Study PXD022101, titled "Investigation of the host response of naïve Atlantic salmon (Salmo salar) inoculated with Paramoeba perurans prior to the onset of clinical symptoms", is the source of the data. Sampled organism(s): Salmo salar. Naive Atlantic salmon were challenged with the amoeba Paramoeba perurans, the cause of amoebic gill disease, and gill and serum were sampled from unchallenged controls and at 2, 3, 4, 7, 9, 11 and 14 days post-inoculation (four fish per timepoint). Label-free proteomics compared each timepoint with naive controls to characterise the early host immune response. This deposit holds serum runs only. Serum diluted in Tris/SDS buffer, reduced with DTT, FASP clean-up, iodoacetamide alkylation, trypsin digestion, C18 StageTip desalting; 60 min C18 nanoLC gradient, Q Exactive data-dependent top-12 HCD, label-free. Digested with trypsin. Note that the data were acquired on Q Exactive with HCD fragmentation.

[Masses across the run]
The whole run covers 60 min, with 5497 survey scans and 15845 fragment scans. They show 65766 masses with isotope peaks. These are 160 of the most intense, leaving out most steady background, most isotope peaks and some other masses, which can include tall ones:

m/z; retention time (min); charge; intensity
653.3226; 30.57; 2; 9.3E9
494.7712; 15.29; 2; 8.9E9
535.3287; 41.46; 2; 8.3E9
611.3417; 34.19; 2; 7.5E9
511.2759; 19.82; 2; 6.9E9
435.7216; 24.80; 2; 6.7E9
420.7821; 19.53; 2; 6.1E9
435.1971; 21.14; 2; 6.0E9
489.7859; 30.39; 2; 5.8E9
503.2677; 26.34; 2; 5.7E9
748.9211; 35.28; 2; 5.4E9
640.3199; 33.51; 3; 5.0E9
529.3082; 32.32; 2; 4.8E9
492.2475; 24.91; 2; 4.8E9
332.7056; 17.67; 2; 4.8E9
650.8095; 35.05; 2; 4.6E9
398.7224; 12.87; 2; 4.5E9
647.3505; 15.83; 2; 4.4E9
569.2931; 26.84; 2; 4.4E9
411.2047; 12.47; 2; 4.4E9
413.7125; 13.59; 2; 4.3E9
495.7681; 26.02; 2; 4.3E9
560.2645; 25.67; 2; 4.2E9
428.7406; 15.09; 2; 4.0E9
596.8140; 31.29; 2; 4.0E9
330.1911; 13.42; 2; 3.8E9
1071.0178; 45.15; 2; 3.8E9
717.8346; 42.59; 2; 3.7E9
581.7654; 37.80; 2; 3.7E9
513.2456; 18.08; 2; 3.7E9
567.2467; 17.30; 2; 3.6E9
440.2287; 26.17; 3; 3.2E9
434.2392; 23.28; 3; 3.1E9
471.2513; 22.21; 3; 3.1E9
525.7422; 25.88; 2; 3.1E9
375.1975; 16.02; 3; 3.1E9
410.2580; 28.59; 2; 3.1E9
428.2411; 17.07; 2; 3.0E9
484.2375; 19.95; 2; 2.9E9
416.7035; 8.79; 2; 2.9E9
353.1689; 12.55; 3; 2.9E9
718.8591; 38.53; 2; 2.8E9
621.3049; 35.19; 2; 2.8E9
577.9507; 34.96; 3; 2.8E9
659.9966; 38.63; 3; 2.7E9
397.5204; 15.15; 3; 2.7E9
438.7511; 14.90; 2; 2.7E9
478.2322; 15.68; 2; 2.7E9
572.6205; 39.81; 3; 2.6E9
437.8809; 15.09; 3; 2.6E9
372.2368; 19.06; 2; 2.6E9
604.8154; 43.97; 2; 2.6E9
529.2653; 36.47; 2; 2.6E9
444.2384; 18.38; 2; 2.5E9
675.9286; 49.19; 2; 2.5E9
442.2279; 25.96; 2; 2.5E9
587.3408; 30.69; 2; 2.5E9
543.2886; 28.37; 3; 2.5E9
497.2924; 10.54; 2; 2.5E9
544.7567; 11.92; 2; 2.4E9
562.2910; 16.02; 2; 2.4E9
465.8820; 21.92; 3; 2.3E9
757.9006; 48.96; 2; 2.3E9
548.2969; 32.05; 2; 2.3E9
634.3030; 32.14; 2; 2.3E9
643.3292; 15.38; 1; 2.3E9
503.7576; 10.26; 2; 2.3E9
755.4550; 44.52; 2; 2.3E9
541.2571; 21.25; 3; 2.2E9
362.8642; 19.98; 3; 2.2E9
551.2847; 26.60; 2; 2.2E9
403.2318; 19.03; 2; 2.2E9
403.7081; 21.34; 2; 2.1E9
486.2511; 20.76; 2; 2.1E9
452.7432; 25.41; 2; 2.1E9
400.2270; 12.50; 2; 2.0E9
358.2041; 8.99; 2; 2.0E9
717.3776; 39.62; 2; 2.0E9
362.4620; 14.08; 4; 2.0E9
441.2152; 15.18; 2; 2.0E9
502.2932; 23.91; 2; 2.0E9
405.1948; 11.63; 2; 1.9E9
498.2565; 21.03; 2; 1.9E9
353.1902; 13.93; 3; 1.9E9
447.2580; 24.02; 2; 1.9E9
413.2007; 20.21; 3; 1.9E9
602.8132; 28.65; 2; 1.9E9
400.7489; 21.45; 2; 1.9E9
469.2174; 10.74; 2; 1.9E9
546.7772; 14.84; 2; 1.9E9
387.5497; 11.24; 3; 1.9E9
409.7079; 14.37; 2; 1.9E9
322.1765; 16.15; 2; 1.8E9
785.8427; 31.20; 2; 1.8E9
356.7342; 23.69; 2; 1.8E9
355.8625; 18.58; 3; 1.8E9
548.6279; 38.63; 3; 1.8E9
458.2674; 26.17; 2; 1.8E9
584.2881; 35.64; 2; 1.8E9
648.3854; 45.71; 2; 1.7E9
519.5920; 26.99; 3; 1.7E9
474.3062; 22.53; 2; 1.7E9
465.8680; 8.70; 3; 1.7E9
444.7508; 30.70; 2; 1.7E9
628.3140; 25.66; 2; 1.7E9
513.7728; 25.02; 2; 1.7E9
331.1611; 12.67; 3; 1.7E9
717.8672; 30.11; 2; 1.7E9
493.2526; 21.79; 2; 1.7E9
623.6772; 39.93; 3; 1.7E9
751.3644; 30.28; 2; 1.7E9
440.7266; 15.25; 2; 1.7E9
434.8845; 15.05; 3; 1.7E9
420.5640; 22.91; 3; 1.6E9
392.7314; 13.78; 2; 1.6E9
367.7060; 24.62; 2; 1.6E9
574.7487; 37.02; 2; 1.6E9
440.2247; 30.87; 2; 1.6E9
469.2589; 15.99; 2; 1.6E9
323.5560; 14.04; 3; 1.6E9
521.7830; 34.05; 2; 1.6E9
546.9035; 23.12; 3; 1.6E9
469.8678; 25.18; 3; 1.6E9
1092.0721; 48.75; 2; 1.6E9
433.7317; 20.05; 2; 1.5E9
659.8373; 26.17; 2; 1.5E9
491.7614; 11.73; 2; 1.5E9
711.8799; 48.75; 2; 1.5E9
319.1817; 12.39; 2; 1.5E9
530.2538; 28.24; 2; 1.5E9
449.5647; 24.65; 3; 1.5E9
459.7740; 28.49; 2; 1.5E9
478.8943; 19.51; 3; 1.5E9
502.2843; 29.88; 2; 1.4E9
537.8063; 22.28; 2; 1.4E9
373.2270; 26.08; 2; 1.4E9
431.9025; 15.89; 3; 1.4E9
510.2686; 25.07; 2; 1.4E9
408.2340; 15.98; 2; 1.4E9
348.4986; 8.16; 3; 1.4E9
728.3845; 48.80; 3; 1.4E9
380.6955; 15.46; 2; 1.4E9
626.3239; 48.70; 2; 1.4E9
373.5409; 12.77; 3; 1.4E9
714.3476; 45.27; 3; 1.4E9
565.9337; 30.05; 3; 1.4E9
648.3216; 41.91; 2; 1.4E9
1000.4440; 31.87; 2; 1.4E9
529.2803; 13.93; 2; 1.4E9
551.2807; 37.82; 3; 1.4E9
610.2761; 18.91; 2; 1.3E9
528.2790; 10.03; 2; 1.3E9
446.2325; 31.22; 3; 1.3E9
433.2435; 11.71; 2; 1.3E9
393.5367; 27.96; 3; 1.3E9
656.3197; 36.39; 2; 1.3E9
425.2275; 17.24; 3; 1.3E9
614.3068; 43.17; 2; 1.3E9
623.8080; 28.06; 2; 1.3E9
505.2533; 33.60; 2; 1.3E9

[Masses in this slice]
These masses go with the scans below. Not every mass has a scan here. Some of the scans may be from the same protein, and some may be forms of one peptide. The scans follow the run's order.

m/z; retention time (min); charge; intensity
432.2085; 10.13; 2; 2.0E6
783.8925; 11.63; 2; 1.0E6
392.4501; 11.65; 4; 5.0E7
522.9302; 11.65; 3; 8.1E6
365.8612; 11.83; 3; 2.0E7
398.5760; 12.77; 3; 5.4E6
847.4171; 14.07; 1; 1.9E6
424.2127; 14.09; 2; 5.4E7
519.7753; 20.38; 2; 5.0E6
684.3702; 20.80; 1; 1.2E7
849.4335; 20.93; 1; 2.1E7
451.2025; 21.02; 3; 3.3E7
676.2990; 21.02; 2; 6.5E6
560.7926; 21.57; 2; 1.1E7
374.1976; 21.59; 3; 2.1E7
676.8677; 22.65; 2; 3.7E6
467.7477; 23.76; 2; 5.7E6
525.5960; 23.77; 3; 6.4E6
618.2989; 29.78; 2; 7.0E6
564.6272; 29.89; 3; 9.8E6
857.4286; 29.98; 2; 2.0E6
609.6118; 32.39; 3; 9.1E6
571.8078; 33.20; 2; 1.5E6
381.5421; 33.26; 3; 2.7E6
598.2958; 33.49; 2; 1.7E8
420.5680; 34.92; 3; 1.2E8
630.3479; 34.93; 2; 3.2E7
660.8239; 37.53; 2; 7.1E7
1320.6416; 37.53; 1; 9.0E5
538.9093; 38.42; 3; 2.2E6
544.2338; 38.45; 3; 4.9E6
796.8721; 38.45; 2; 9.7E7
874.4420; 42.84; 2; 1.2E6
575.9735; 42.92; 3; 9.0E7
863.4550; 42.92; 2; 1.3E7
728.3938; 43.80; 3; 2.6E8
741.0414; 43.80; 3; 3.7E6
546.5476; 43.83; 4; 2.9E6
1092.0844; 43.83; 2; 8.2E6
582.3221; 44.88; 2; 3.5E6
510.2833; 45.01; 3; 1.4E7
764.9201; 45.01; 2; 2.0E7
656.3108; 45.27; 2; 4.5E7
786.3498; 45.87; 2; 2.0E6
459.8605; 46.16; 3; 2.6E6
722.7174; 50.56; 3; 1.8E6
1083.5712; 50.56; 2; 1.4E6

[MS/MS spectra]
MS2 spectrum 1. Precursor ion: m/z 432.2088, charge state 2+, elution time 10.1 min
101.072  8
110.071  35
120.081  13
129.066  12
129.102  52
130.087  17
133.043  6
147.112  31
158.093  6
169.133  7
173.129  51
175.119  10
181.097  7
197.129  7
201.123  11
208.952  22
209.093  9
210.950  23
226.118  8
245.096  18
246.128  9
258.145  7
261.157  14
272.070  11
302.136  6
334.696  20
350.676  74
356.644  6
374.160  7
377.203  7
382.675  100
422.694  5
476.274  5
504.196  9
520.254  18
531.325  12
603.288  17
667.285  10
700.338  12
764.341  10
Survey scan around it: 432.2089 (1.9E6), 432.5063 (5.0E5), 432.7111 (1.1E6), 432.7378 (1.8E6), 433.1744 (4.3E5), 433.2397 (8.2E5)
Peptide: VPM[Oxidation]MQNK
Confidence: 0.98
Fragment assignments:
- Imm-Q, 101.072
- y1-H2O, 129.102
- y1-NH3, 130.087
- y1, 147.112
- a2, 169.133
- b2, 197.129
- y2, 261.157
- y6-CH4SO(2+), 350.676
- y6-NH3(2+), 374.160
- y6(2+), 382.675
- PM[Oxidation]MQ internal, 504.196
- y4, 520.254
- y5-CH4SO, 603.288
- y5, 667.285
- y6, 764.341

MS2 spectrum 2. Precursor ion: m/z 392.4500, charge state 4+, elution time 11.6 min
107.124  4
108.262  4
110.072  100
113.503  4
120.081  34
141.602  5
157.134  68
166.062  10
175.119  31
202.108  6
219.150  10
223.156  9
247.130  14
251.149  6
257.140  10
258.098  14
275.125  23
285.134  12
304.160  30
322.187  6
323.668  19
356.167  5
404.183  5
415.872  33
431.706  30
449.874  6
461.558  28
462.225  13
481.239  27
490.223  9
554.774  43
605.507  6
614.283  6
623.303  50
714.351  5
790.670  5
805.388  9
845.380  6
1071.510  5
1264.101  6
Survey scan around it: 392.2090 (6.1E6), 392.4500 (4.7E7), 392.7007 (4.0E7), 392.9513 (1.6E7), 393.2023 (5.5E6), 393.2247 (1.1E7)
Peptide: AIHHFVTDRGEER
Confidence: 0.99
Fragment assignments:
- Imm-H, 110.072
- Imm-F, 120.081
- a2, 157.134
- y1, 175.119
- IH-CO internal, 223.156
- HH-CO internal, 247.130
- IH internal, 251.149
- HF-CO internal, 257.140
- HH internal, 275.125
- HF internal, 285.134
- y2, 304.160
- b3, 322.187
- y5(2+), 323.668
- y10(3+), 415.872
- y7(2+), 431.706
- y11(3+), 461.558
- y8(2+), 481.239
- y4, 490.223
- y9(2+), 554.774
- y10(2+), 623.303
- y7-NH3, 845.380

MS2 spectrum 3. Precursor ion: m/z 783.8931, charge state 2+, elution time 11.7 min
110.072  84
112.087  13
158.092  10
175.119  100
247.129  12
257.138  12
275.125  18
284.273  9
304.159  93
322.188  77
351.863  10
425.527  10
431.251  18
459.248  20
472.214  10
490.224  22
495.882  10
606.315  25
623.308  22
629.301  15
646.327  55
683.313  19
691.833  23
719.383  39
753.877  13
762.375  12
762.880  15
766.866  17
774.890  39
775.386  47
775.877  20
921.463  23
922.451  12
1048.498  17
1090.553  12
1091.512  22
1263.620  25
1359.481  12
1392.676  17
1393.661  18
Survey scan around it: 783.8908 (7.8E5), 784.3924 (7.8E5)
Same neutral mass as scan 2, in a different charge state and at about the same time. The peaks in common include that scan's b3, y1, y2, y4 and y10(2+).
Peptide: AIHHFVTDRGEER
Confidence: 0.99
Fragment assignments:
- Imm-H, 110.072
- Imm-R-NH3, 112.087
- y1-NH3, 158.092
- y1, 175.119
- HH-CO internal, 247.129
- HH internal, 275.125
- y2, 304.159
- b3, 322.188
- a4, 431.251
- b4, 459.248
- y4-H2O, 472.214
- y4, 490.224
- b5, 606.315
- y10(2+), 623.308
- y5-NH3, 629.301
- y5, 646.327
- y11-NH3(2+), 683.313
- y11(2+), 691.833
- parent-H2O(2+), 774.890
- parent-NH3(2+), 775.386
- b8, 921.463
- y9-NH3, 1091.512
- b11, 1263.620
- b12, 1392.676

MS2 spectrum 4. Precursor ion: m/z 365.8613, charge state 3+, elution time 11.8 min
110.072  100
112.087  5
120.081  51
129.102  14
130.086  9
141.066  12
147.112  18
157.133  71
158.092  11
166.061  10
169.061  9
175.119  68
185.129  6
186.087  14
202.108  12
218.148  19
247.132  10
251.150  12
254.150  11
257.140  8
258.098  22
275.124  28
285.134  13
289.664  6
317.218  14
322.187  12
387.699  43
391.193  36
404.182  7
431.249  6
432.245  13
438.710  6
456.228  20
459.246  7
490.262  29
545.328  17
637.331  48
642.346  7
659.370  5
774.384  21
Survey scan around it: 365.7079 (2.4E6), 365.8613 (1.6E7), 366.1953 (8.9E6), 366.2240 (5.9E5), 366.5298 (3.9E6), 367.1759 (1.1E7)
Compared with scan 2, this peptide measures about 471.21 Da lighter. Recurring here: scan 2's b3 and y1. Moved by the same mass, divided by the ion's charge: that scan's y10(2+) to 387.699 (y6(2+) here).
Peptide: AIHHFVTDR
Confidence: 0.99
Fragment assignments:
- Imm-H, 110.072
- Imm-R-NH3, 112.087
- Imm-F, 120.081
- a2, 157.133
- y1-NH3, 158.092
- y1, 175.119
- b2, 185.129
- HH-CO internal, 247.132
- IH internal, 251.150
- HF-CO internal, 257.140
- HH internal, 275.124
- HF internal, 285.134
- b3, 322.187
- y6(2+), 387.699
- y3, 391.193
- a4, 431.249
- y7(2+), 456.228
- b4, 459.246
- y4, 490.262
- y5, 637.331
- y6, 774.384
Probable co-eluting peptide: ANIDVAK (2+), giving y1 147.112, b2 186.087, y2 218.148, y3 317.218, y4 432.245, y5 545.328, y6 659.370

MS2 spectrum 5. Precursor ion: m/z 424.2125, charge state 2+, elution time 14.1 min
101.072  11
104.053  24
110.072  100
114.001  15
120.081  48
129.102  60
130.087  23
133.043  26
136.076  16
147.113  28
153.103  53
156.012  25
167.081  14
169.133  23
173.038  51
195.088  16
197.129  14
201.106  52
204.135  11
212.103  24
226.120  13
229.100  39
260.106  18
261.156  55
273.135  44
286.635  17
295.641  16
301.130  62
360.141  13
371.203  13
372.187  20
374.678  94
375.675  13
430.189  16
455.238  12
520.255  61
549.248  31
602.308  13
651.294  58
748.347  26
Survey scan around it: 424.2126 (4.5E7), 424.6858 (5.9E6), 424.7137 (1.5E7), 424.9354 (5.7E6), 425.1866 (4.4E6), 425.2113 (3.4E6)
Relative to scan 1, the neutral mass is about 15.99 Da lighter. Shared peaks include that scan's b2, y1, y2 and y4. Shifted by that mass, divided by the ion's charge: scan 1's y5 to 651.294, y6 to 748.347, y6(2+) to 374.678.
Peptide: VPMMQNK
Confidence: 0.99
Fragment assignments:
- Imm-Q, 101.072
- Imm-M, 104.053
- y1-H2O, 129.102
- y1-NH3, 130.087
- y1, 147.113
- a2, 169.133
- b2, 197.129
- y2, 261.156
- PMM internal, 360.141
- y3-H2O, 371.203
- y3-NH3, 372.187
- y6(2+), 374.678
- y4, 520.255
- y5, 651.294
- y6, 748.347

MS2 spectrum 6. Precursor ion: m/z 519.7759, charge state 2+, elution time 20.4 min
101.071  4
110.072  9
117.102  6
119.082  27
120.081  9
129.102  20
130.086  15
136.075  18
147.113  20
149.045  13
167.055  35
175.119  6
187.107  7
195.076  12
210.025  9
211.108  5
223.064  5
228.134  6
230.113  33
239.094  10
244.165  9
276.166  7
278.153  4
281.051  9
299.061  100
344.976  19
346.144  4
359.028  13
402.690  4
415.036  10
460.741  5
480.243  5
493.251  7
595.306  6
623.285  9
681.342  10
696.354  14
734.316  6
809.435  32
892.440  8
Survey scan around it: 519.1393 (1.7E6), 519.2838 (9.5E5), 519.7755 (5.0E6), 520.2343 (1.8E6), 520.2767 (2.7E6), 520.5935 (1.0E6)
Peptide: TQITPLTDK with a sodium ion in place of a proton (+21.982 Da) (unlocalised)
Confidence: 0.90
Fragment assignments:
- Imm-Q, 101.071
- y1-H2O, 129.102
- y1-NH3, 130.086
- y1, 147.113
- b2, 230.113
- y8-NH3(2+), 460.741
- y4-H2O, 480.243
- y5, 595.306
- y6, 696.354
- y7, 809.435
- b8, 892.440

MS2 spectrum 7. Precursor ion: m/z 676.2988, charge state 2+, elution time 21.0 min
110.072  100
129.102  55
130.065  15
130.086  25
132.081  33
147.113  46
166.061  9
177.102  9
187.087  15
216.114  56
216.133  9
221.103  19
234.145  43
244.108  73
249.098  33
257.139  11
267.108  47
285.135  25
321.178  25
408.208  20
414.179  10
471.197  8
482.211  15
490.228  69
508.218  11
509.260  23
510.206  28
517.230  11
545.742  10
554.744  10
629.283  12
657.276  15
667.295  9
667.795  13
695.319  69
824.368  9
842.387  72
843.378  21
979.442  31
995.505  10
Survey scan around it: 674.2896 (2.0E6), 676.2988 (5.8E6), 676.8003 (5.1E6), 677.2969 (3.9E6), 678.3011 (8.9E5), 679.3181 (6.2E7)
Peptide: GWEHFGETSSSK
Confidence: 0.99
Fragment assignments:
- Imm-H, 110.072
- y1-H2O, 129.102
- y1-NH3, 130.086
- y1, 147.113
- a2, 216.114
- y2-H2O, 216.133
- y2, 234.145
- b2, 244.108
- EH-H2O internal, 249.098
- HF-CO internal, 257.139
- EH internal, 267.108
- HF internal, 285.135
- y3, 321.178
- y4, 408.208
- EHF internal, 414.179
- EHFG internal, 471.197
- a4, 482.211
- y9(2+), 490.228
- y5, 509.260
- b4, 510.206
- y10-H2O(2+), 545.742
- y10(2+), 554.744
- a5, 629.283
- b5, 657.276
- parent-H2O(2+), 667.295
- parent-H2O(2+) 13C, 667.795
- y7, 695.319
- y8-H2O, 824.368
- y8, 842.387
- y9, 979.442

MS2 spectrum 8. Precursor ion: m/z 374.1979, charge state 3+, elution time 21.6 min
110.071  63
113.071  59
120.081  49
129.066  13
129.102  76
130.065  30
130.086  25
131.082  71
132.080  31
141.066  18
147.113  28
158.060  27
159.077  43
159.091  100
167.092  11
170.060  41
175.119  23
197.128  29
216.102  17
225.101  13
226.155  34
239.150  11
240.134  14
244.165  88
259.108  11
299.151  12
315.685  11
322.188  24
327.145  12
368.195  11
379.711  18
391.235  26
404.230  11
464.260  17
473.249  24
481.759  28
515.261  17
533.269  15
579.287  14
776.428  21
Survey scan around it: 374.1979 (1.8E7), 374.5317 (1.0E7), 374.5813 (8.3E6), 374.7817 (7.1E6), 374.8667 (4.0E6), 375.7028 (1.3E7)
Peptide: GTWEQKFPK
Confidence: 0.99
Fragment assignments:
- Imm-F, 120.081
- y1-H2O, 129.102
- y1-NH3, 130.086
- a2, 131.082
- b2-H2O, 141.066
- y1, 147.113
- b2, 159.077
- Imm-W, 159.091
- y2-H2O, 226.155
- y2, 244.165
- y5-NH3(2+), 315.685
- b3-H2O, 327.145
- parent-H2O(3+), 368.195
- y6-H2O(2+), 379.711
- y3, 391.235
- QKF internal, 404.230
- y7-NH3(2+), 473.249
- y7(2+), 481.759
- EQKF internal, 533.269
- y6, 776.428

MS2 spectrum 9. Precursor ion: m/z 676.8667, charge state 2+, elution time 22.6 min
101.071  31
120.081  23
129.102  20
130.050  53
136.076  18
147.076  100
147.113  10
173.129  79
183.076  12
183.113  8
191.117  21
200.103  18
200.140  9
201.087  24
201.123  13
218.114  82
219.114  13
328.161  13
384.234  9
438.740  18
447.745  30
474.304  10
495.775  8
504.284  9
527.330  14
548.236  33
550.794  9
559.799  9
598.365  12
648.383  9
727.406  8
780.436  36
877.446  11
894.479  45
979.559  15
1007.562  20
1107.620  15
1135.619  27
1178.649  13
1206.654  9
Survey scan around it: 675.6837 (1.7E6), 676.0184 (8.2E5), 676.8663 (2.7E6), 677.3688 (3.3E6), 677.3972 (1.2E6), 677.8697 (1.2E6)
Peptide: QVRPIADNLQAQ
Confidence: 0.99
Fragment assignments:
- a1, 101.071
- y1-NH3, 130.050
- y1, 147.076
- y2-H2O, 200.103
- a2, 200.140
- y2-NH3, 201.087
- y2, 218.114
- y3-H2O, 328.161
- b3, 384.234
- b8-H2O(2+), 438.740
- b8(2+), 447.745
- b9-NH3(2+), 495.775
- b9(2+), 504.284
- b10-NH3(2+), 559.799
- b6-NH3, 648.383
- b7, 780.436
- b8-NH3, 877.446
- b8, 894.479
- b9, 1007.562
- a10, 1107.620
- b10, 1135.619
- b11, 1206.654

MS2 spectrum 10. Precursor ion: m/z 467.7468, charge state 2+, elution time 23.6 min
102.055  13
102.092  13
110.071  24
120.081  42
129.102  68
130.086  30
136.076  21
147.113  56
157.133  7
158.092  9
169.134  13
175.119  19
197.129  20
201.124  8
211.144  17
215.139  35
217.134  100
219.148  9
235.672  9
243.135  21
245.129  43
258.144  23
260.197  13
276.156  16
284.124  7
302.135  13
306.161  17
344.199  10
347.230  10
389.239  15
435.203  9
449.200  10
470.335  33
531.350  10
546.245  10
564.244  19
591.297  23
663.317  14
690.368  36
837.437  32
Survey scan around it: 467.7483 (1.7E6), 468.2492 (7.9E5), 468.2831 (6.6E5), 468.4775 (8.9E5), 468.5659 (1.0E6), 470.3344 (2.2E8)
Peptide: PFVSDIEK
Confidence: 0.99
Fragment assignments:
- Imm-E, 102.055
- Imm-F, 120.081
- y1-H2O, 129.102
- y1-NH3, 130.086
- y1, 147.113
- IE-CO internal, 215.139
- a2, 217.134
- IE internal, 243.135
- b2, 245.129
- y2-H2O, 258.144
- y2, 276.156
- VSD-H2O internal, 284.124
- VSD internal, 302.135
- b3, 344.199
- y3, 389.239
- y5, 591.297
- y6, 690.368
- y7, 837.437

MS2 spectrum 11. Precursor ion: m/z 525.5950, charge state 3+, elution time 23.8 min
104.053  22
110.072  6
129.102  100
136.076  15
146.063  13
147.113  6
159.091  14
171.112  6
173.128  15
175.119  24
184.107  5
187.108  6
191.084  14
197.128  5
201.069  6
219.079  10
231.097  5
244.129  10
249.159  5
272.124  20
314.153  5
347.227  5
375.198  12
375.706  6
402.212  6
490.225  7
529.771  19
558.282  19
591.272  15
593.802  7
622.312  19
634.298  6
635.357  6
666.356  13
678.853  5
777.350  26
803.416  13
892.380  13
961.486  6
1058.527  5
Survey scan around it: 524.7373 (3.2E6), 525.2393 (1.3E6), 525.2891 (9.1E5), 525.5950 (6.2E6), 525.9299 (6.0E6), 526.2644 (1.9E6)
Peptide: MSLGAGPGTHSQLYR
Confidence: 0.99
Fragment assignments:
- Imm-M, 104.053
- Imm-H, 110.072
- Imm-Y, 136.076
- LG internal, 171.112
- y1, 175.119
- a2, 191.084
- b2-H2O, 201.069
- b2, 219.079
- b3-H2O, 314.153
- y6(2+), 402.212
- y9(2+), 529.771
- y10(2+), 558.282
- y11(2+), 593.802
- y12(2+), 622.312
- y5, 666.356
- y13(2+), 678.853
- y6, 803.416
- y8, 961.486
- y9, 1058.527

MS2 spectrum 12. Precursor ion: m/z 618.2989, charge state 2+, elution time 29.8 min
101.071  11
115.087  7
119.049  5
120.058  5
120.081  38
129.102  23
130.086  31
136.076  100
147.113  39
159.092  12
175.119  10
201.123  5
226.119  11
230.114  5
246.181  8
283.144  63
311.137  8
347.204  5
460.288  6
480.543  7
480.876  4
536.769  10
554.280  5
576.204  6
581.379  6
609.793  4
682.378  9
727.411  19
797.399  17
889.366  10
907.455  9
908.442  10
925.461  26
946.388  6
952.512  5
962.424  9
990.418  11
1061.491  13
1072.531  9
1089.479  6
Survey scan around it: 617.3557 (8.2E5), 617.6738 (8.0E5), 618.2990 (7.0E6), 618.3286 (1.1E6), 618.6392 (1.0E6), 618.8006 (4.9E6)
Peptide: YFQDAIETVK and a sodium ion in place of a proton (+21.982 Da), position not fixed by the fragments
Confidence: 0.90
Fragment assignments:
- Imm-Q, 101.071
- Imm-F, 120.081
- y1-H2O, 129.102
- y1-NH3, 130.086
- Imm-Y, 136.076
- y1, 147.113
- TV internal, 201.123
- y2, 246.181
- a2, 283.144
- b2, 311.137
- y9(2+), 536.769
- parent-NH3(2+), 609.793
- y6, 682.378
- y7, 797.399
- b7, 889.366
- y8-H2O, 907.455
- y8-NH3, 908.442
- y8, 925.461
- a8, 962.424
- b8, 990.418
- a9, 1061.491
- y9, 1072.531
- b9, 1089.479

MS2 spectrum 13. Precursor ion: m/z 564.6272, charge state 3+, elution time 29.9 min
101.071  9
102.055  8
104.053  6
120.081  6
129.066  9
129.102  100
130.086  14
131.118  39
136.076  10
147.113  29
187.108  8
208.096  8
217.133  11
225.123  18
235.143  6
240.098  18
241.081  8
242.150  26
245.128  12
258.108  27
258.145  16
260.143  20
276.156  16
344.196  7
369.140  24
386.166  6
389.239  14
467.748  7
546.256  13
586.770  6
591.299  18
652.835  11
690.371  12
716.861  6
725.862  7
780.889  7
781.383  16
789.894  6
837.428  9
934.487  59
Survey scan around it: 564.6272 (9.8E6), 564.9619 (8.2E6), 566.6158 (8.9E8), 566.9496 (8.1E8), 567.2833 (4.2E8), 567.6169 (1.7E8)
Compared with scan 10, this peptide measures about 757.38 Da heavier. Shared peaks include scan 10's y1, y2, y3, y5, y6 and y7.
Peptide: IQEQMKPFVSDIEK
Confidence: 0.99
Fragment assignments:
- Imm-Q, 101.071
- Imm-E, 102.055
- Imm-M, 104.053
- Imm-F, 120.081
- y1-H2O, 129.102
- y1-NH3, 130.086
- y1, 147.113
- VS internal, 187.108
- PF-CO internal, 217.133
- b2-NH3, 225.123
- QE-H2O internal, 240.098
- b2, 242.150
- PF internal, 245.128
- QE internal, 258.108
- y2-H2O, 258.145
- MK internal, 260.143
- y2, 276.156
- PFV internal, 344.196
- QEQ internal, 386.166
- y3, 389.239
- y8(2+), 467.748
- PFVSD internal, 546.256
- y5, 591.299
- y11-NH3(2+), 652.835
- y6, 690.371
- y12-H2O(2+), 716.861
- y12(2+), 725.862
- y13-H2O(2+), 780.889
- y13-NH3(2+), 781.383
- y13(2+), 789.894
- y7, 837.428
- y8, 934.487

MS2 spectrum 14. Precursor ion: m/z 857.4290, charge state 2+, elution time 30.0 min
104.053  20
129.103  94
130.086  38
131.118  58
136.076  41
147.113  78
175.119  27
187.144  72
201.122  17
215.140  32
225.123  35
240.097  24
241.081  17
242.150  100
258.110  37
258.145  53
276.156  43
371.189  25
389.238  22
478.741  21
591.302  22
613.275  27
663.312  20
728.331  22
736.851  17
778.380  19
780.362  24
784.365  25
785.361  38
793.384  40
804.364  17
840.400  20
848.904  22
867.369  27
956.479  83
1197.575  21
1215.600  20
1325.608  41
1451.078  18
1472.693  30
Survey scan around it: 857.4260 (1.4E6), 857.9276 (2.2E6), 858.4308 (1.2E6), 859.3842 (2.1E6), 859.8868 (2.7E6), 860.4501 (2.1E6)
Against scan 13, this peptide measures about 21.98 Da heavier. The peaks in common include scan 13's b2, y1, y2 and y3. Shifted by that mass, divided by the ion's charge: scan 13's y5 to 613.275, y8 to 956.479, y8(2+) to 478.741, y12(2+) to 736.851.
Peptide: IQEQMKPFVSDIEK with a sodium ion in place of a proton (+21.982 Da); the site is not settled
Confidence: 0.90
Fragment assignments:
- Imm-M, 104.053
- y1-H2O, 129.103
- y1-NH3, 130.086
- y1, 147.113
- b2-NH3, 225.123
- QE-H2O internal, 240.097
- b2, 242.150
- QE internal, 258.110
- y2-H2O, 258.145
- y2, 276.156
- b3, 371.189
- y3, 389.238
- y8(2+), 478.741
- y5, 613.275
- b11(2+), 663.312
- y12-NH3(2+), 728.331
- y12(2+), 736.851
- b13(2+), 784.365
- parent-NH3(2+), 848.904
- y8, 956.479
- y10-H2O, 1197.575
- y10, 1215.600
- b11, 1325.608
- y12, 1472.693

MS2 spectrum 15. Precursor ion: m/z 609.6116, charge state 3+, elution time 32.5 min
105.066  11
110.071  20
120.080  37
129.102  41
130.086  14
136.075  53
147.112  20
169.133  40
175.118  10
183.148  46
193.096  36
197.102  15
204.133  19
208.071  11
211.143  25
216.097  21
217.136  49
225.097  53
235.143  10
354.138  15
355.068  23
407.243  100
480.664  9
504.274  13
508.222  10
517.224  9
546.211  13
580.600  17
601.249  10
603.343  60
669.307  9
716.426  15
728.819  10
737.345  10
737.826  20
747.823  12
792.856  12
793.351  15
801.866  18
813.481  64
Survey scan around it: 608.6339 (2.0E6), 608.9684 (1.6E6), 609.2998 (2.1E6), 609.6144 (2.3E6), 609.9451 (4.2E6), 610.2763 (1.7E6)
Peptide: SHELISQAQGYLEEGK, carrying a calcium ion in place of two protons (+37.947 Da) at an undetermined site
Confidence: 0.40
Fragment assignments:
- Imm-H, 110.071
- y1-H2O, 129.102
- y1-NH3, 130.086
- Imm-Y, 136.075
- y1, 147.112
- a2, 197.102
- y2, 204.133
- b2, 225.097
- b3, 354.138
- y15(3+), 580.600
- y13(2+), 737.345
- b13(2+), 747.823
- y14-H2O(2+), 792.856
- y14-NH3(2+), 793.351
- y14(2+), 801.866

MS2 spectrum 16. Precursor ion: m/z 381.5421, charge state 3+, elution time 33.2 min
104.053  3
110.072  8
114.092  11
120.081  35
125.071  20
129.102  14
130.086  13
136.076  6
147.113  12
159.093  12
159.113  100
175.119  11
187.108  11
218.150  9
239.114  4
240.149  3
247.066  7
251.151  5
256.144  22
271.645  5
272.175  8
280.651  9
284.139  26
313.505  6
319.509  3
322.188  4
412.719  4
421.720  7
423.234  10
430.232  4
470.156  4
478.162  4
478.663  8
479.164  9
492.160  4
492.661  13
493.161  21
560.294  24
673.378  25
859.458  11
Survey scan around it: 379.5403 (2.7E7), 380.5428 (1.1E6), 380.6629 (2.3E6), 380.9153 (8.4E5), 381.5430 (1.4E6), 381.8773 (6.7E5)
Peptide: SVPWIHTFR
Confidence: 0.99
Fragment assignments:
- Imm-H, 110.072
- Imm-F, 120.081
- Imm-W, 159.093
- a2, 159.113
- y1, 175.119
- b2, 187.108
- HT internal, 239.114
- IH internal, 251.151
- PW-CO internal, 256.144
- y4-H2O(2+), 271.645
- y4(2+), 280.651
- PW internal, 284.139
- y7(3+), 319.509
- y2, 322.188
- y6-NH3(2+), 421.720
- y3, 423.234
- y6(2+), 430.232
- y4, 560.294
- y5, 673.378
- y6, 859.458

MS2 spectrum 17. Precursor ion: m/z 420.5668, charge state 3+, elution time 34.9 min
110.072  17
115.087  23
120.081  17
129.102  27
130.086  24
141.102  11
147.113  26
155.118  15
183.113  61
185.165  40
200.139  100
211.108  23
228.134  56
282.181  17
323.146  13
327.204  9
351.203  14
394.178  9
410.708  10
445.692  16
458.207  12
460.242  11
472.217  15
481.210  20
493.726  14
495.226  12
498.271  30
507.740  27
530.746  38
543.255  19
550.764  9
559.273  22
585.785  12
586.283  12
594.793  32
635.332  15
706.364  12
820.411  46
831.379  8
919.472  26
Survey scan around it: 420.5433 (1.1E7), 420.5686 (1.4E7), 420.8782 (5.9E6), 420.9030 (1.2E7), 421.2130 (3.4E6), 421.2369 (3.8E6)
Peptide: INLVNAHFGFK
Confidence: 0.99
Fragment assignments:
- Imm-H, 110.072
- Imm-F, 120.081
- y1-H2O, 129.102
- y1-NH3, 130.086
- y1, 147.113
- a2, 200.139
- b2-NH3, 211.108
- b2, 228.134
- NAH internal, 323.146
- NLV internal, 327.204
- y3, 351.203
- y7(2+), 410.708
- y8(2+), 460.242
- y4, 498.271
- y5, 635.332
- y6, 706.364
- y7, 820.411
- y8, 919.472

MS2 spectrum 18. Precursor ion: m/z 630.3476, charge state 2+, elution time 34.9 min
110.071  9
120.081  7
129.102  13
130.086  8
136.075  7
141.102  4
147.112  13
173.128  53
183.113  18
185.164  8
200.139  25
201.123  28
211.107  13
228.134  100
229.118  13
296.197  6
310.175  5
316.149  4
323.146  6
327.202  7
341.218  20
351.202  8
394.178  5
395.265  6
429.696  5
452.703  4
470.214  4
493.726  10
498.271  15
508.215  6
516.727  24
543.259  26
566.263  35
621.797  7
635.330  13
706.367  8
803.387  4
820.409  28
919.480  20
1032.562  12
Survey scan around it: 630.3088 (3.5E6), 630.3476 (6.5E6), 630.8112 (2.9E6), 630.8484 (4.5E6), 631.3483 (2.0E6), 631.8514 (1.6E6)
Same neutral mass as scan 17, in a different charge state and at about the same time. The peaks in common include scan 17's b2, y1, y3, y4, y5, y6, y7 and y8.
Peptide: INLVNAHFGFK
Confidence: 0.99
Fragment assignments:
- Imm-H, 110.071
- Imm-F, 120.081
- y1-H2O, 129.102
- y1-NH3, 130.086
- y1, 147.112
- a2, 200.139
- b2-NH3, 211.107
- b2, 228.134
- NAH internal, 323.146
- NLV internal, 327.202
- b3, 341.218
- y3, 351.202
- NAHF internal, 470.214
- y4, 498.271
- y5, 635.330
- y6, 706.367
- y7-NH3, 803.387
- y7, 820.409
- y8, 919.480
- y9, 1032.562

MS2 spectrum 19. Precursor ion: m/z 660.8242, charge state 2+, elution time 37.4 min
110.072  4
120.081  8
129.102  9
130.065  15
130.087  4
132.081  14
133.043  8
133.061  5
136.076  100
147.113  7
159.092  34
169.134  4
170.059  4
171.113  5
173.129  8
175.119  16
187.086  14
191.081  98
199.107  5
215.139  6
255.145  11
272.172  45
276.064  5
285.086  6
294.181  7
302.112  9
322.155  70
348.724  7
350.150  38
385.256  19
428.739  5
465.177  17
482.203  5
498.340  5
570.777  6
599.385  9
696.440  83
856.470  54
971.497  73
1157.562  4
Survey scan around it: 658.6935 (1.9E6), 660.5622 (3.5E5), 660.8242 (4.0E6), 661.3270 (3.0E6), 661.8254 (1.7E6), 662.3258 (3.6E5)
Peptide: YWDC[Carbamidomethyl]PTIIPR
Confidence: 0.99
Fragment assignments:
- Imm-C(cam), 133.043
- Imm-Y, 136.076
- Imm-W, 159.092
- PT-CO internal, 171.113
- y1, 175.119
- PT internal, 199.107
- TI internal, 215.139
- y2-NH3, 255.145
- y2, 272.172
- DC[Carbamidomethyl] internal, 276.064
- WD internal, 302.112
- a2, 322.155
- y6(2+), 348.724
- b2, 350.150
- y3, 385.256
- y7(2+), 428.739
- b3, 465.177
- y4, 498.340
- y9-NH3(2+), 570.777
- y5, 599.385
- y6, 696.440
- y7, 856.470
- y8, 971.497

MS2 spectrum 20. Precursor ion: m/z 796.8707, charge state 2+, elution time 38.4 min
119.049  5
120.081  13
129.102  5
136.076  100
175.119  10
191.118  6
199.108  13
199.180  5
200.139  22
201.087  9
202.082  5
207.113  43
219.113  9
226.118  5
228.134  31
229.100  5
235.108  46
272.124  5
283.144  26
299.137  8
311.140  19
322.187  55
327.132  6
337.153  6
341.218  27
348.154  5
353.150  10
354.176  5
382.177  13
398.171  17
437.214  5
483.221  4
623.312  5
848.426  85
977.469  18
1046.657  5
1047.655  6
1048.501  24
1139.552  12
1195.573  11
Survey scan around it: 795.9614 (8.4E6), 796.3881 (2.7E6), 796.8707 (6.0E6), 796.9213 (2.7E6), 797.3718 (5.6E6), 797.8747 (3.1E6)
Peptide: AYYFAEPQSVDFR
Confidence: 0.99
Fragment assignments:
- Imm-F, 120.081
- Imm-Y, 136.076
- y1, 175.119
- FA-CO internal, 191.118
- AE internal, 201.087
- a2, 207.113
- FA internal, 219.113
- PQ internal, 226.118
- b2, 235.108
- YF-CO internal, 283.144
- YY-CO internal, 299.137
- YF internal, 311.140
- y2, 322.187
- YY internal, 327.132
- FAE internal, 348.154
- YFA internal, 382.177
- b3, 398.171
- y3, 437.214
- y5, 623.312
- y7, 848.426
- y8, 977.469
- y9, 1048.501
- y10, 1195.573

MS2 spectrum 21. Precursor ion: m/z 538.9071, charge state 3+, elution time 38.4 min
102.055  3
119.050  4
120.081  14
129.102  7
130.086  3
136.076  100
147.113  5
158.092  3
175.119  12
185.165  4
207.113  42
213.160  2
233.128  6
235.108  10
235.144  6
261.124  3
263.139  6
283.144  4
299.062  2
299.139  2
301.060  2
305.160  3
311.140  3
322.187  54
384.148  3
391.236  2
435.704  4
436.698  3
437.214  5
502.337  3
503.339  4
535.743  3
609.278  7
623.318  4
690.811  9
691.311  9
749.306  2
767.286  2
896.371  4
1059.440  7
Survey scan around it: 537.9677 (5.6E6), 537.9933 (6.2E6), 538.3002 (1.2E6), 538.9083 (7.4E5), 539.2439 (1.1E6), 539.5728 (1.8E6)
Compared with scan 20, the neutral mass is about 21.97 Da heavier. Recurring here: that scan's b2, y1, y2, y3 and y5.
Peptide: AYYFAEPQSVDFR and a sodium ion in place of a proton (+21.982 Da), position not fixed by the fragments
Confidence: 0.90
Fragment assignments:
- Imm-F, 120.081
- Imm-Y, 136.076
- y1-NH3, 158.092
- y1, 175.119
- a2, 207.113
- b2, 235.108
- YF-CO internal, 283.144
- y2-NH3, 305.160
- YF internal, 311.140
- y2, 322.187
- y3, 437.214
- y9(2+), 535.743
- y10(2+), 609.278
- y5, 623.318
- y11(2+), 690.811
- y11(2+) 13C, 691.311

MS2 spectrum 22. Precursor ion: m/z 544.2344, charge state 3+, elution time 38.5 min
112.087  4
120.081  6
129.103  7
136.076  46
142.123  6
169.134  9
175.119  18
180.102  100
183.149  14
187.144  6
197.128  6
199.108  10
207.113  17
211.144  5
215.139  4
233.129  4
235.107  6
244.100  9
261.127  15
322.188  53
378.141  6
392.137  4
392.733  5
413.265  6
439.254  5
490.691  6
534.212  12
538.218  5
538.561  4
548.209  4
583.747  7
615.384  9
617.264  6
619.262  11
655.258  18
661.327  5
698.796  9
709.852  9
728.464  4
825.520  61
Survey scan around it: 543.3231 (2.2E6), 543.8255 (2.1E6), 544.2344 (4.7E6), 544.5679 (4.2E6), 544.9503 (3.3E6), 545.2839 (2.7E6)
Peptide: no confident match

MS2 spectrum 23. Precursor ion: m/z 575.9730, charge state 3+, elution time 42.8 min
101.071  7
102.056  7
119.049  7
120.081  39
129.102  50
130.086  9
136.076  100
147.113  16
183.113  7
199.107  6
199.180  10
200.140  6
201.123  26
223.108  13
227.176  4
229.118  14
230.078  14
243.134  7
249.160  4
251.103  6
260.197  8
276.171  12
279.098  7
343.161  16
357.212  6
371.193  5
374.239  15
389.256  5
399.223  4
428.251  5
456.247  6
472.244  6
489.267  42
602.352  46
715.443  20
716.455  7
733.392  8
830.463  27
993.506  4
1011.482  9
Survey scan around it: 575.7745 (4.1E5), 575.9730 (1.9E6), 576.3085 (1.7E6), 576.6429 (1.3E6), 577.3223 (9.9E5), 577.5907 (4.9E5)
Peptide: FKLEQSYDLIDNLK
Confidence: 0.99
Fragment assignments:
- Imm-Q, 101.071
- Imm-E, 102.056
- Imm-F, 120.081
- y1-H2O, 129.102
- y1-NH3, 130.086
- Imm-Y, 136.076
- y1, 147.113
- LI-CO internal, 199.180
- DL-CO internal, 201.123
- SY-CO internal, 223.108
- LI internal, 227.176
- DL internal, 229.118
- DN internal, 230.078
- LE internal, 243.134
- SY internal, 251.103
- y2, 260.197
- b2, 276.171
- YD internal, 279.098
- IDN internal, 343.161
- y3-NH3, 357.212
- LEQ internal, 371.193
- y3, 374.239
- b3, 389.256
- LIDN internal, 456.247
- y4-NH3, 472.244
- y4, 489.267
- y5, 602.352
- y6, 715.443
- b6, 733.392
- y7, 830.463
- b8, 1011.482

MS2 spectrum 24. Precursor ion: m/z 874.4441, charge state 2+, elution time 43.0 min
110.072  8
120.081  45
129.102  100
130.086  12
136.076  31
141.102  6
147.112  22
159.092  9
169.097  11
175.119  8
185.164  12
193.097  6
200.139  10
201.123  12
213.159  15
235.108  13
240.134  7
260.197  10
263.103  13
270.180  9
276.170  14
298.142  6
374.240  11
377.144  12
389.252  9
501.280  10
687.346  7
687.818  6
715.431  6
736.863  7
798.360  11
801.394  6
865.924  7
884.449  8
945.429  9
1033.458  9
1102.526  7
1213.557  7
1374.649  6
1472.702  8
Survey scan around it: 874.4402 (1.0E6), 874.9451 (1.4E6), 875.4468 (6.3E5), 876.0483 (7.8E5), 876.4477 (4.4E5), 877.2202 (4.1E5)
Against scan 23, this peptide measures about 21.98 Da heavier. The peaks in common include that scan's b2, b3, y1, y2, y3 and y6. Shifted by that mass: that scan's b8 to 1033.458.
Peptide: FKLEQSYDLIDNLK with a sodium ion in place of a proton (+21.982 Da); the site is not settled
Confidence: 0.90
Fragment assignments:
- Imm-F, 120.081
- y1-H2O, 129.102
- y1-NH3, 130.086
- Imm-Y, 136.076
- y1, 147.112
- y2, 260.197
- b2, 276.170
- y3, 374.240
- b3, 389.252
- b4-NH3, 501.280
- b11(2+), 687.818
- y6, 715.431
- y12(2+), 736.863
- b13(2+), 801.394
- parent-NH3(2+), 865.924
- b8, 1033.458
- y9, 1102.526
- y10-NH3, 1213.557
- b11, 1374.649
- y12, 1472.702

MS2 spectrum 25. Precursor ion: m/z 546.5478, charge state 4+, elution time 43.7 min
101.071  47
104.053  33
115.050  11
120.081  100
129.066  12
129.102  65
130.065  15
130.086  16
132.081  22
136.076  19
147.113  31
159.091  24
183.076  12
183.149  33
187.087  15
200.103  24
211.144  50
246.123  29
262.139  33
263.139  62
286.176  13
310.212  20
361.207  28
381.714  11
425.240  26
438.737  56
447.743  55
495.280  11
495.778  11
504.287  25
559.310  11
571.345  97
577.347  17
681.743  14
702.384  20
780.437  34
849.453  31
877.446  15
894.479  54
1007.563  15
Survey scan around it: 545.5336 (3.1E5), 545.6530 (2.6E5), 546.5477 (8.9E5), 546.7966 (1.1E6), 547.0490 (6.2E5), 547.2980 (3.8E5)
Against scan 9, this peptide measures about 830.44 Da heavier. The peaks in common include scan 9's b7, b8, b8(2+), b9 and b9(2+).
Peptide: QVRPIADNLQAQFMPLVDK
Confidence: 0.99
Fragment assignments:
- a1, 101.071
- Imm-M, 104.053
- Imm-F, 120.081
- y1-H2O, 129.102
- y1-NH3, 130.086
- y1, 147.113
- PI-CO internal, 183.149
- QA internal, 200.103
- PI internal, 211.144
- y2, 262.139
- y5(2+), 286.176
- PLV internal, 310.212
- y3, 361.207
- b7-H2O(2+), 381.714
- PLVD internal, 425.240
- b8-H2O(2+), 438.737
- b8(2+), 447.743
- b9-H2O(2+), 495.280
- b9-H2O(2+) 13C, 495.778
- b9(2+), 504.287
- b10-H2O(2+), 559.310
- y5, 571.345
- b5-NH3, 577.347
- y6, 702.384
- b7, 780.437
- y7, 849.453
- b8-NH3, 877.446
- b8, 894.479
- b9, 1007.563

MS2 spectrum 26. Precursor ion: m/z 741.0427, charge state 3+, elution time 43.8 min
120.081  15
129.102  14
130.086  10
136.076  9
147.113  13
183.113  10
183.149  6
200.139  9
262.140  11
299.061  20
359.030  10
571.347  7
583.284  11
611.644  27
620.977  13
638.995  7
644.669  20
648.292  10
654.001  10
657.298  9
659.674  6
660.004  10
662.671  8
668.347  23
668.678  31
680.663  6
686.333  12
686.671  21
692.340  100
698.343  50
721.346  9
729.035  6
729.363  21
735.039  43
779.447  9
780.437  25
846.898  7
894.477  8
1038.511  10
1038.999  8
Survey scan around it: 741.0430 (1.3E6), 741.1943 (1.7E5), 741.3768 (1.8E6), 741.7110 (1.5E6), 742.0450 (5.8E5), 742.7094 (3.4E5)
Peptide: unknown

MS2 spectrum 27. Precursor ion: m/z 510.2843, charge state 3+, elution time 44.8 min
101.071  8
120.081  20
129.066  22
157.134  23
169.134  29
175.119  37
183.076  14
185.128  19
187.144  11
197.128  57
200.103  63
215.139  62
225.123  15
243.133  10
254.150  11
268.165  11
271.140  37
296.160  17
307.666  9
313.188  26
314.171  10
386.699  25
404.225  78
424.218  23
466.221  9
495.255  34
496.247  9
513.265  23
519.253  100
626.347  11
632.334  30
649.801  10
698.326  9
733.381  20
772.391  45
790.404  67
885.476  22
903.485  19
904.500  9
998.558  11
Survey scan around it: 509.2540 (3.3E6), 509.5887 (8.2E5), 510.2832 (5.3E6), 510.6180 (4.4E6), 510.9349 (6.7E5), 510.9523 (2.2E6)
Peptide: EIAQALLGTLDTQR
Confidence: 0.99
Fragment assignments:
- Imm-Q, 101.071
- IA-CO internal, 157.134
- y1, 175.119
- IA internal, 185.128
- AQ internal, 200.103
- a2, 215.139
- b2-H2O, 225.123
- b2, 243.133
- AQA internal, 271.140
- b3-H2O, 296.160
- y5-H2O(2+), 307.666
- IAQ internal, 313.188
- b3, 314.171
- y7-H2O(2+), 386.699
- y3, 404.225
- b4-H2O, 424.218
- b5-H2O, 495.255
- b5, 513.265
- y4, 519.253
- b6, 626.347
- y5, 632.334
- y6, 733.381
- y7-H2O, 772.391
- y7, 790.404
- y8-H2O, 885.476
- y8, 903.485
- y9-H2O, 998.558

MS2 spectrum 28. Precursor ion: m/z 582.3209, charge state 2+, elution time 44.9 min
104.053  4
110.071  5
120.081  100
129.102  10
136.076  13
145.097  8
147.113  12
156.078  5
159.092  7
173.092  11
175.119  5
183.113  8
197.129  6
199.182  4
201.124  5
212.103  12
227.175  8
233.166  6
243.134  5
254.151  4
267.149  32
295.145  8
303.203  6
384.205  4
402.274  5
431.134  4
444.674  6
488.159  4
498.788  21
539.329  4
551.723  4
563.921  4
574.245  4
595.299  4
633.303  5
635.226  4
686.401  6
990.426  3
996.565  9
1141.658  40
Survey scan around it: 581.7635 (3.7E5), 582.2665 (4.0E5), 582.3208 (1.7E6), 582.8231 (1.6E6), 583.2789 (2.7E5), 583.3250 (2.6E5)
Peptide: unassigned

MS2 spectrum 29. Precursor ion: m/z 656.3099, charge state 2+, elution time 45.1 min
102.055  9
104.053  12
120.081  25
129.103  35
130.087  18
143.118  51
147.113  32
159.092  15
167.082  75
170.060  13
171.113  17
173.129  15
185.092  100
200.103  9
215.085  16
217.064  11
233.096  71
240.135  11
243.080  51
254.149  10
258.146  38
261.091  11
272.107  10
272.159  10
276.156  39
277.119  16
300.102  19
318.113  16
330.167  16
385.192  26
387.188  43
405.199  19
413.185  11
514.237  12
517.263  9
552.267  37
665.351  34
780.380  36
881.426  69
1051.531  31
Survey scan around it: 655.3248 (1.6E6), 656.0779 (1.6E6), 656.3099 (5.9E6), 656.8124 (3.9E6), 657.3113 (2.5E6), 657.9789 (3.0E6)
Peptide: EMGLTDLFEEK
Confidence: 0.99
Fragment assignments:
- a1, 102.055
- Imm-M, 104.053
- Imm-F, 120.081
- y1-H2O, 129.103
- y1-NH3, 130.087
- GL-CO internal, 143.118
- y1, 147.113
- GL internal, 171.113
- a2, 233.096
- b2-H2O, 243.080
- GLT-H2O internal, 254.149
- y2-H2O, 258.146
- b2, 261.091
- GLT internal, 272.159
- y2, 276.156
- FE internal, 277.119
- b3-H2O, 300.102
- b3, 318.113
- LTD internal, 330.167
- y3-H2O, 387.188
- y3, 405.199
- b4-H2O, 413.185
- b5-H2O, 514.237
- y9-H2O(2+), 517.263
- y4, 552.267
- y5, 665.351
- y6, 780.380
- y7, 881.426
- y9, 1051.531

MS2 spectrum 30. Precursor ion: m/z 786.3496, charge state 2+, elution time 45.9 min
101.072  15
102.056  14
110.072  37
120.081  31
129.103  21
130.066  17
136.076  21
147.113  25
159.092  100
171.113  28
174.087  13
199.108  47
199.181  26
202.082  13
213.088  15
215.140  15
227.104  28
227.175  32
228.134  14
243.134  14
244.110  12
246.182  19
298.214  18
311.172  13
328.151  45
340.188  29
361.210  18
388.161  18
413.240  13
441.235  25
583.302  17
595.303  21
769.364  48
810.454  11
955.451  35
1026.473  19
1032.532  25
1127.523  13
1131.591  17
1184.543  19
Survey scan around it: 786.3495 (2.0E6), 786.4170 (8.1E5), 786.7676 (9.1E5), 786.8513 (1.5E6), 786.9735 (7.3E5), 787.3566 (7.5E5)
Peptide: NSWGTAWGEGGFFR
Confidence: 0.90
Fragment assignments:
- Imm-E, 102.056
- Imm-F, 120.081
- Imm-W, 159.092
- a2, 174.087
- b2, 202.082
- b3, 388.161
- y5, 583.302
- y7, 769.364
- y8, 955.451
- y9, 1026.473
- y10, 1127.523
- y11, 1184.543
Probable co-eluting peptide: TPELVADSVWIDVK (2+), giving y1 147.113, b2 199.108, y2 246.182, b3 328.151, y3 361.210, b4 441.235, y9 1032.532

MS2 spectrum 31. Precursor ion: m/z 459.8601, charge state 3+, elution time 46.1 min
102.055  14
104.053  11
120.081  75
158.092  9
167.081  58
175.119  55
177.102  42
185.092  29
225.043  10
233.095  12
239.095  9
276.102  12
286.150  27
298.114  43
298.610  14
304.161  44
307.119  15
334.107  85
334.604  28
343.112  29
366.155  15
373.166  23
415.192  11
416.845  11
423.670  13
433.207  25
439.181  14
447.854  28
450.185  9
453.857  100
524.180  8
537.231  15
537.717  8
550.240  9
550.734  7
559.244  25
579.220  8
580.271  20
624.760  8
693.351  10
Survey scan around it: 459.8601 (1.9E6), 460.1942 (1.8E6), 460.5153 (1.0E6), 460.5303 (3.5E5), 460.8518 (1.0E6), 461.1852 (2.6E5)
Peptide: EMGLTDLFEER, carrying a calcium ion in place of two protons (+37.947 Da) at an undetermined site
Confidence: 0.90
Fragment assignments:
- a1, 102.055
- Imm-M, 104.053
- Imm-F, 120.081
- y1-NH3, 158.092
- y1, 175.119
- a2, 233.095
- y2-H2O, 286.150
- y2, 304.161
- y9(3+), 373.166
- y3-H2O, 415.192
- y10(3+), 416.845
- y6(2+), 423.670
- y3, 433.207
- parent-H2O(3+), 453.857
- y9-H2O(2+), 550.240
- y9-NH3(2+), 550.734
- y9(2+), 559.244
- y4, 580.271
- y10(2+), 624.760
- y5, 693.351

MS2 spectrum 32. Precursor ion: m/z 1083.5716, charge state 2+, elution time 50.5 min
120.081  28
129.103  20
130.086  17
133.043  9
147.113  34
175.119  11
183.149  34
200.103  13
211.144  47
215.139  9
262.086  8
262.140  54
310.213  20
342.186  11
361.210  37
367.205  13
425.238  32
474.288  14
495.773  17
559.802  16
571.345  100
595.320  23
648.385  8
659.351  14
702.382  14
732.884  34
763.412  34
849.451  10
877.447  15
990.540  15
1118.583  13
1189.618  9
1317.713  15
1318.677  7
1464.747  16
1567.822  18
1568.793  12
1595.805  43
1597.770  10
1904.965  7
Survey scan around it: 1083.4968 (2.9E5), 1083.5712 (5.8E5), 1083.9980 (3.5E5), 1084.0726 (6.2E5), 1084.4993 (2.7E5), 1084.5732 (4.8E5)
Compared with scan 25, the neutral mass is about 17.03 Da lighter. The peaks in common include that scan's y1, y2, y3, y5, y6 and y7. Moved by the same mass, divided by the ion's charge: scan 25's b7 to 763.412, b8 to 877.447, b9 to 990.540, b9(2+) to 495.773.
Peptide: [Gln->pyro-Glu]-QVRPIADNLQAQFMPLVDK
Confidence: 0.99
Fragment assignments:
- Imm-F, 120.081
- y1-H2O, 129.103
- y1-NH3, 130.086
- y1, 147.113
- PI-CO internal, 183.149
- QA internal, 200.103
- PI internal, 211.144
- y2, 262.140
- PLV internal, 310.213
- MPL internal, 342.186
- y3, 361.210
- b3, 367.205
- PLVD internal, 425.238
- y4, 474.288
- b9(2+), 495.773
- b10(2+), 559.802
- y5, 571.345
- b11(2+), 595.320
- b6, 648.385
- b12(2+), 659.351
- y6, 702.382
- b13(2+), 732.884
- b7, 763.412
- y7, 849.451
- b8, 877.447
- b9, 990.540
- b10, 1118.583
- b11, 1189.618
- b12, 1317.713
- b13, 1464.747
- b14, 1595.805

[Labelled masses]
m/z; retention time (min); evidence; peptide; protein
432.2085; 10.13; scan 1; VPM[Oxidation]MQNK; Heparin cofactor 2 (A0A1S3RLE8)
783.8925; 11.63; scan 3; AIHHFVTDRGEER; N-acetylmuramoyl-L-alanine amidase (A0A1S3L7S4)
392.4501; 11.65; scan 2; AIHHFVTDRGEER; N-acetylmuramoyl-L-alanine amidase (A0A1S3L7S4)
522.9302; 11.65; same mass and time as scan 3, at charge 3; AIHHFVTDRGEER; N-acetylmuramoyl-L-alanine amidase (A0A1S3L7S4)
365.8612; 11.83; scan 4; AIHHFVTDR; N-acetylmuramoyl-L-alanine amidase (A0A1S3L7S4)
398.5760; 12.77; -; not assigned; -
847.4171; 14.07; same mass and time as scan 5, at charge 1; VPMMQNK; Heparin cofactor 2 (A0A1S3RLE8)
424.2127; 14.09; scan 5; VPMMQNK; Heparin cofactor 2 (A0A1S3RLE8)
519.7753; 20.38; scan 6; TQITPLTDK + a sodium ion in place of a proton (+21.982 Da) (site open); AFP4
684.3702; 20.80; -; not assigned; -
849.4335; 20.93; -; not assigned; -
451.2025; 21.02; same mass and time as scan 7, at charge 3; GWEHFGETSSSK; N-acetylmuramoyl-L-alanine amidase (A0A1S3L7S4)
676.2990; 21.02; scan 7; GWEHFGETSSSK; N-acetylmuramoyl-L-alanine amidase (A0A1S3L7S4)
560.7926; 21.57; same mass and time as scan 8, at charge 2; GTWEQKFPK; Heparin cofactor 2 (A0A1S3RLE8)
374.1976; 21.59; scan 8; GTWEQKFPK; Heparin cofactor 2 (A0A1S3RLE8)
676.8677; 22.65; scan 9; QVRPIADNLQAQ; AFP4
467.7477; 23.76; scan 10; PFVSDIEK; AFP4
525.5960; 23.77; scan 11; MSLGAGPGTHSQLYR; Heparin cofactor 2 (A0A1S3RLE8)
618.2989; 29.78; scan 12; YFQDAIETVK and a sodium ion in place of a proton (+21.982 Da), position not fixed by the fragments; AFP4
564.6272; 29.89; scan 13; IQEQMKPFVSDIEK; AFP4
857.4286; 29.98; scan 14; IQEQMKPFVSDIEK, carrying a sodium ion in place of a proton (+21.982 Da) at an undetermined site; AFP4
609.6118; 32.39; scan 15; SHELISQAQGYLEEGK and a calcium ion in place of two protons (+37.947 Da), position not fixed by the fragments (only a guess); AFP4, if the peptide is right
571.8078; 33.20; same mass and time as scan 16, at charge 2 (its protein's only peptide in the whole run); SVPWIHTFR; dpt (rests on one peptide)
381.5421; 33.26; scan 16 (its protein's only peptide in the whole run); SVPWIHTFR; dpt (rests on one peptide)
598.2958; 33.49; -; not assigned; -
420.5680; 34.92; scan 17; INLVNAHFGFK; a variant or close relative of Heparin cofactor 2 (A0A1S3RLE8)
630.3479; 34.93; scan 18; INLVNAHFGFK; a variant or close relative of Heparin cofactor 2 (A0A1S3RLE8)
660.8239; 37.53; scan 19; YWDC[Carbamidomethyl]PTIIPR; N-acetylmuramoyl-L-alanine amidase (A0A1S3L7S4)
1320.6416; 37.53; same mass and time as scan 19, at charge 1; YWDC[Carbamidomethyl]PTIIPR; N-acetylmuramoyl-L-alanine amidase (A0A1S3L7S4)
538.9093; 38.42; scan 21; AYYFAEPQSVDFR plus a sodium ion in place of a proton (+21.982 Da), site not determined; Heparin cofactor 2 (A0A1S3RLE8)
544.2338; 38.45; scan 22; not assigned; -
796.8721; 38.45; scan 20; AYYFAEPQSVDFR; Heparin cofactor 2 (A0A1S3RLE8)
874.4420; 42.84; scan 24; FKLEQSYDLIDNLK with a sodium ion in place of a proton (+21.982 Da); the site is not settled; Heparin cofactor 2 (A0A1S3RLE8)
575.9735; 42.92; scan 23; FKLEQSYDLIDNLK; Heparin cofactor 2 (A0A1S3RLE8)
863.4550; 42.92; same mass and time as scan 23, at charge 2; FKLEQSYDLIDNLK; Heparin cofactor 2 (A0A1S3RLE8)
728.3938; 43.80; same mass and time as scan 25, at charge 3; QVRPIADNLQAQFMPLVDK; AFP4
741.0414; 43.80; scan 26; not assigned; -
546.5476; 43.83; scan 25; QVRPIADNLQAQFMPLVDK; AFP4
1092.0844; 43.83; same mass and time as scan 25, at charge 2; QVRPIADNLQAQFMPLVDK; AFP4
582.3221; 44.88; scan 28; not assigned; -
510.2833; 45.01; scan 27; EIAQALLGTLDTQR; N-acetylmuramoyl-L-alanine amidase (A0A1S3L7S4)
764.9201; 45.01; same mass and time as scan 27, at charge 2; EIAQALLGTLDTQR; N-acetylmuramoyl-L-alanine amidase (A0A1S3L7S4)
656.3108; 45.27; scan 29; EMGLTDLFEEK; a variant or close relative of Heparin cofactor 2 (A0A1S3RLE8)
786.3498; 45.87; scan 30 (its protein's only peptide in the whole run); NSWGTAWGEGGFFR; Dipeptidyl peptidase 1 (A0A1S3T2F5) (rests on one peptide)
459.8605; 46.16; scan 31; EMGLTDLFEER, carrying a calcium ion in place of two protons (+37.947 Da) at an undetermined site; Heparin cofactor 2 (A0A1S3RLE8)
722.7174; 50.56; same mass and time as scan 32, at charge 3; [Gln->pyro-Glu]-QVRPIADNLQAQFMPLVDK; AFP4
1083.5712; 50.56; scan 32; [Gln->pyro-Glu]-QVRPIADNLQAQFMPLVDK; AFP4

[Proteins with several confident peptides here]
- Scans 1, 5, 8, 11, 17, 18, 20, 21, 23, 24, 29 and 31: 8 peptides of Heparin cofactor 2 (LOC106603687, A0A1S3RLE8) or of its close relatives.
- Scans 2, 3, 4, 7, 19 and 27: 5 peptides of N-acetylmuramoyl-L-alanine amidase (LOC106564993, A0A1S3L7S4). These scans cover residues 94-106, 251-264, 303-312 and 468-479 of its 482 residues.
- Scans 6, 9, 10, 12, 13, 14, 25 and 32: 6 peptides of Type-4 ice-structuring protein LS-12 (AFP4, B5XDA4). These scans cover residues 37-46, 63-71 and 79-111 of its 145 residues. Scan 15 may belong here too.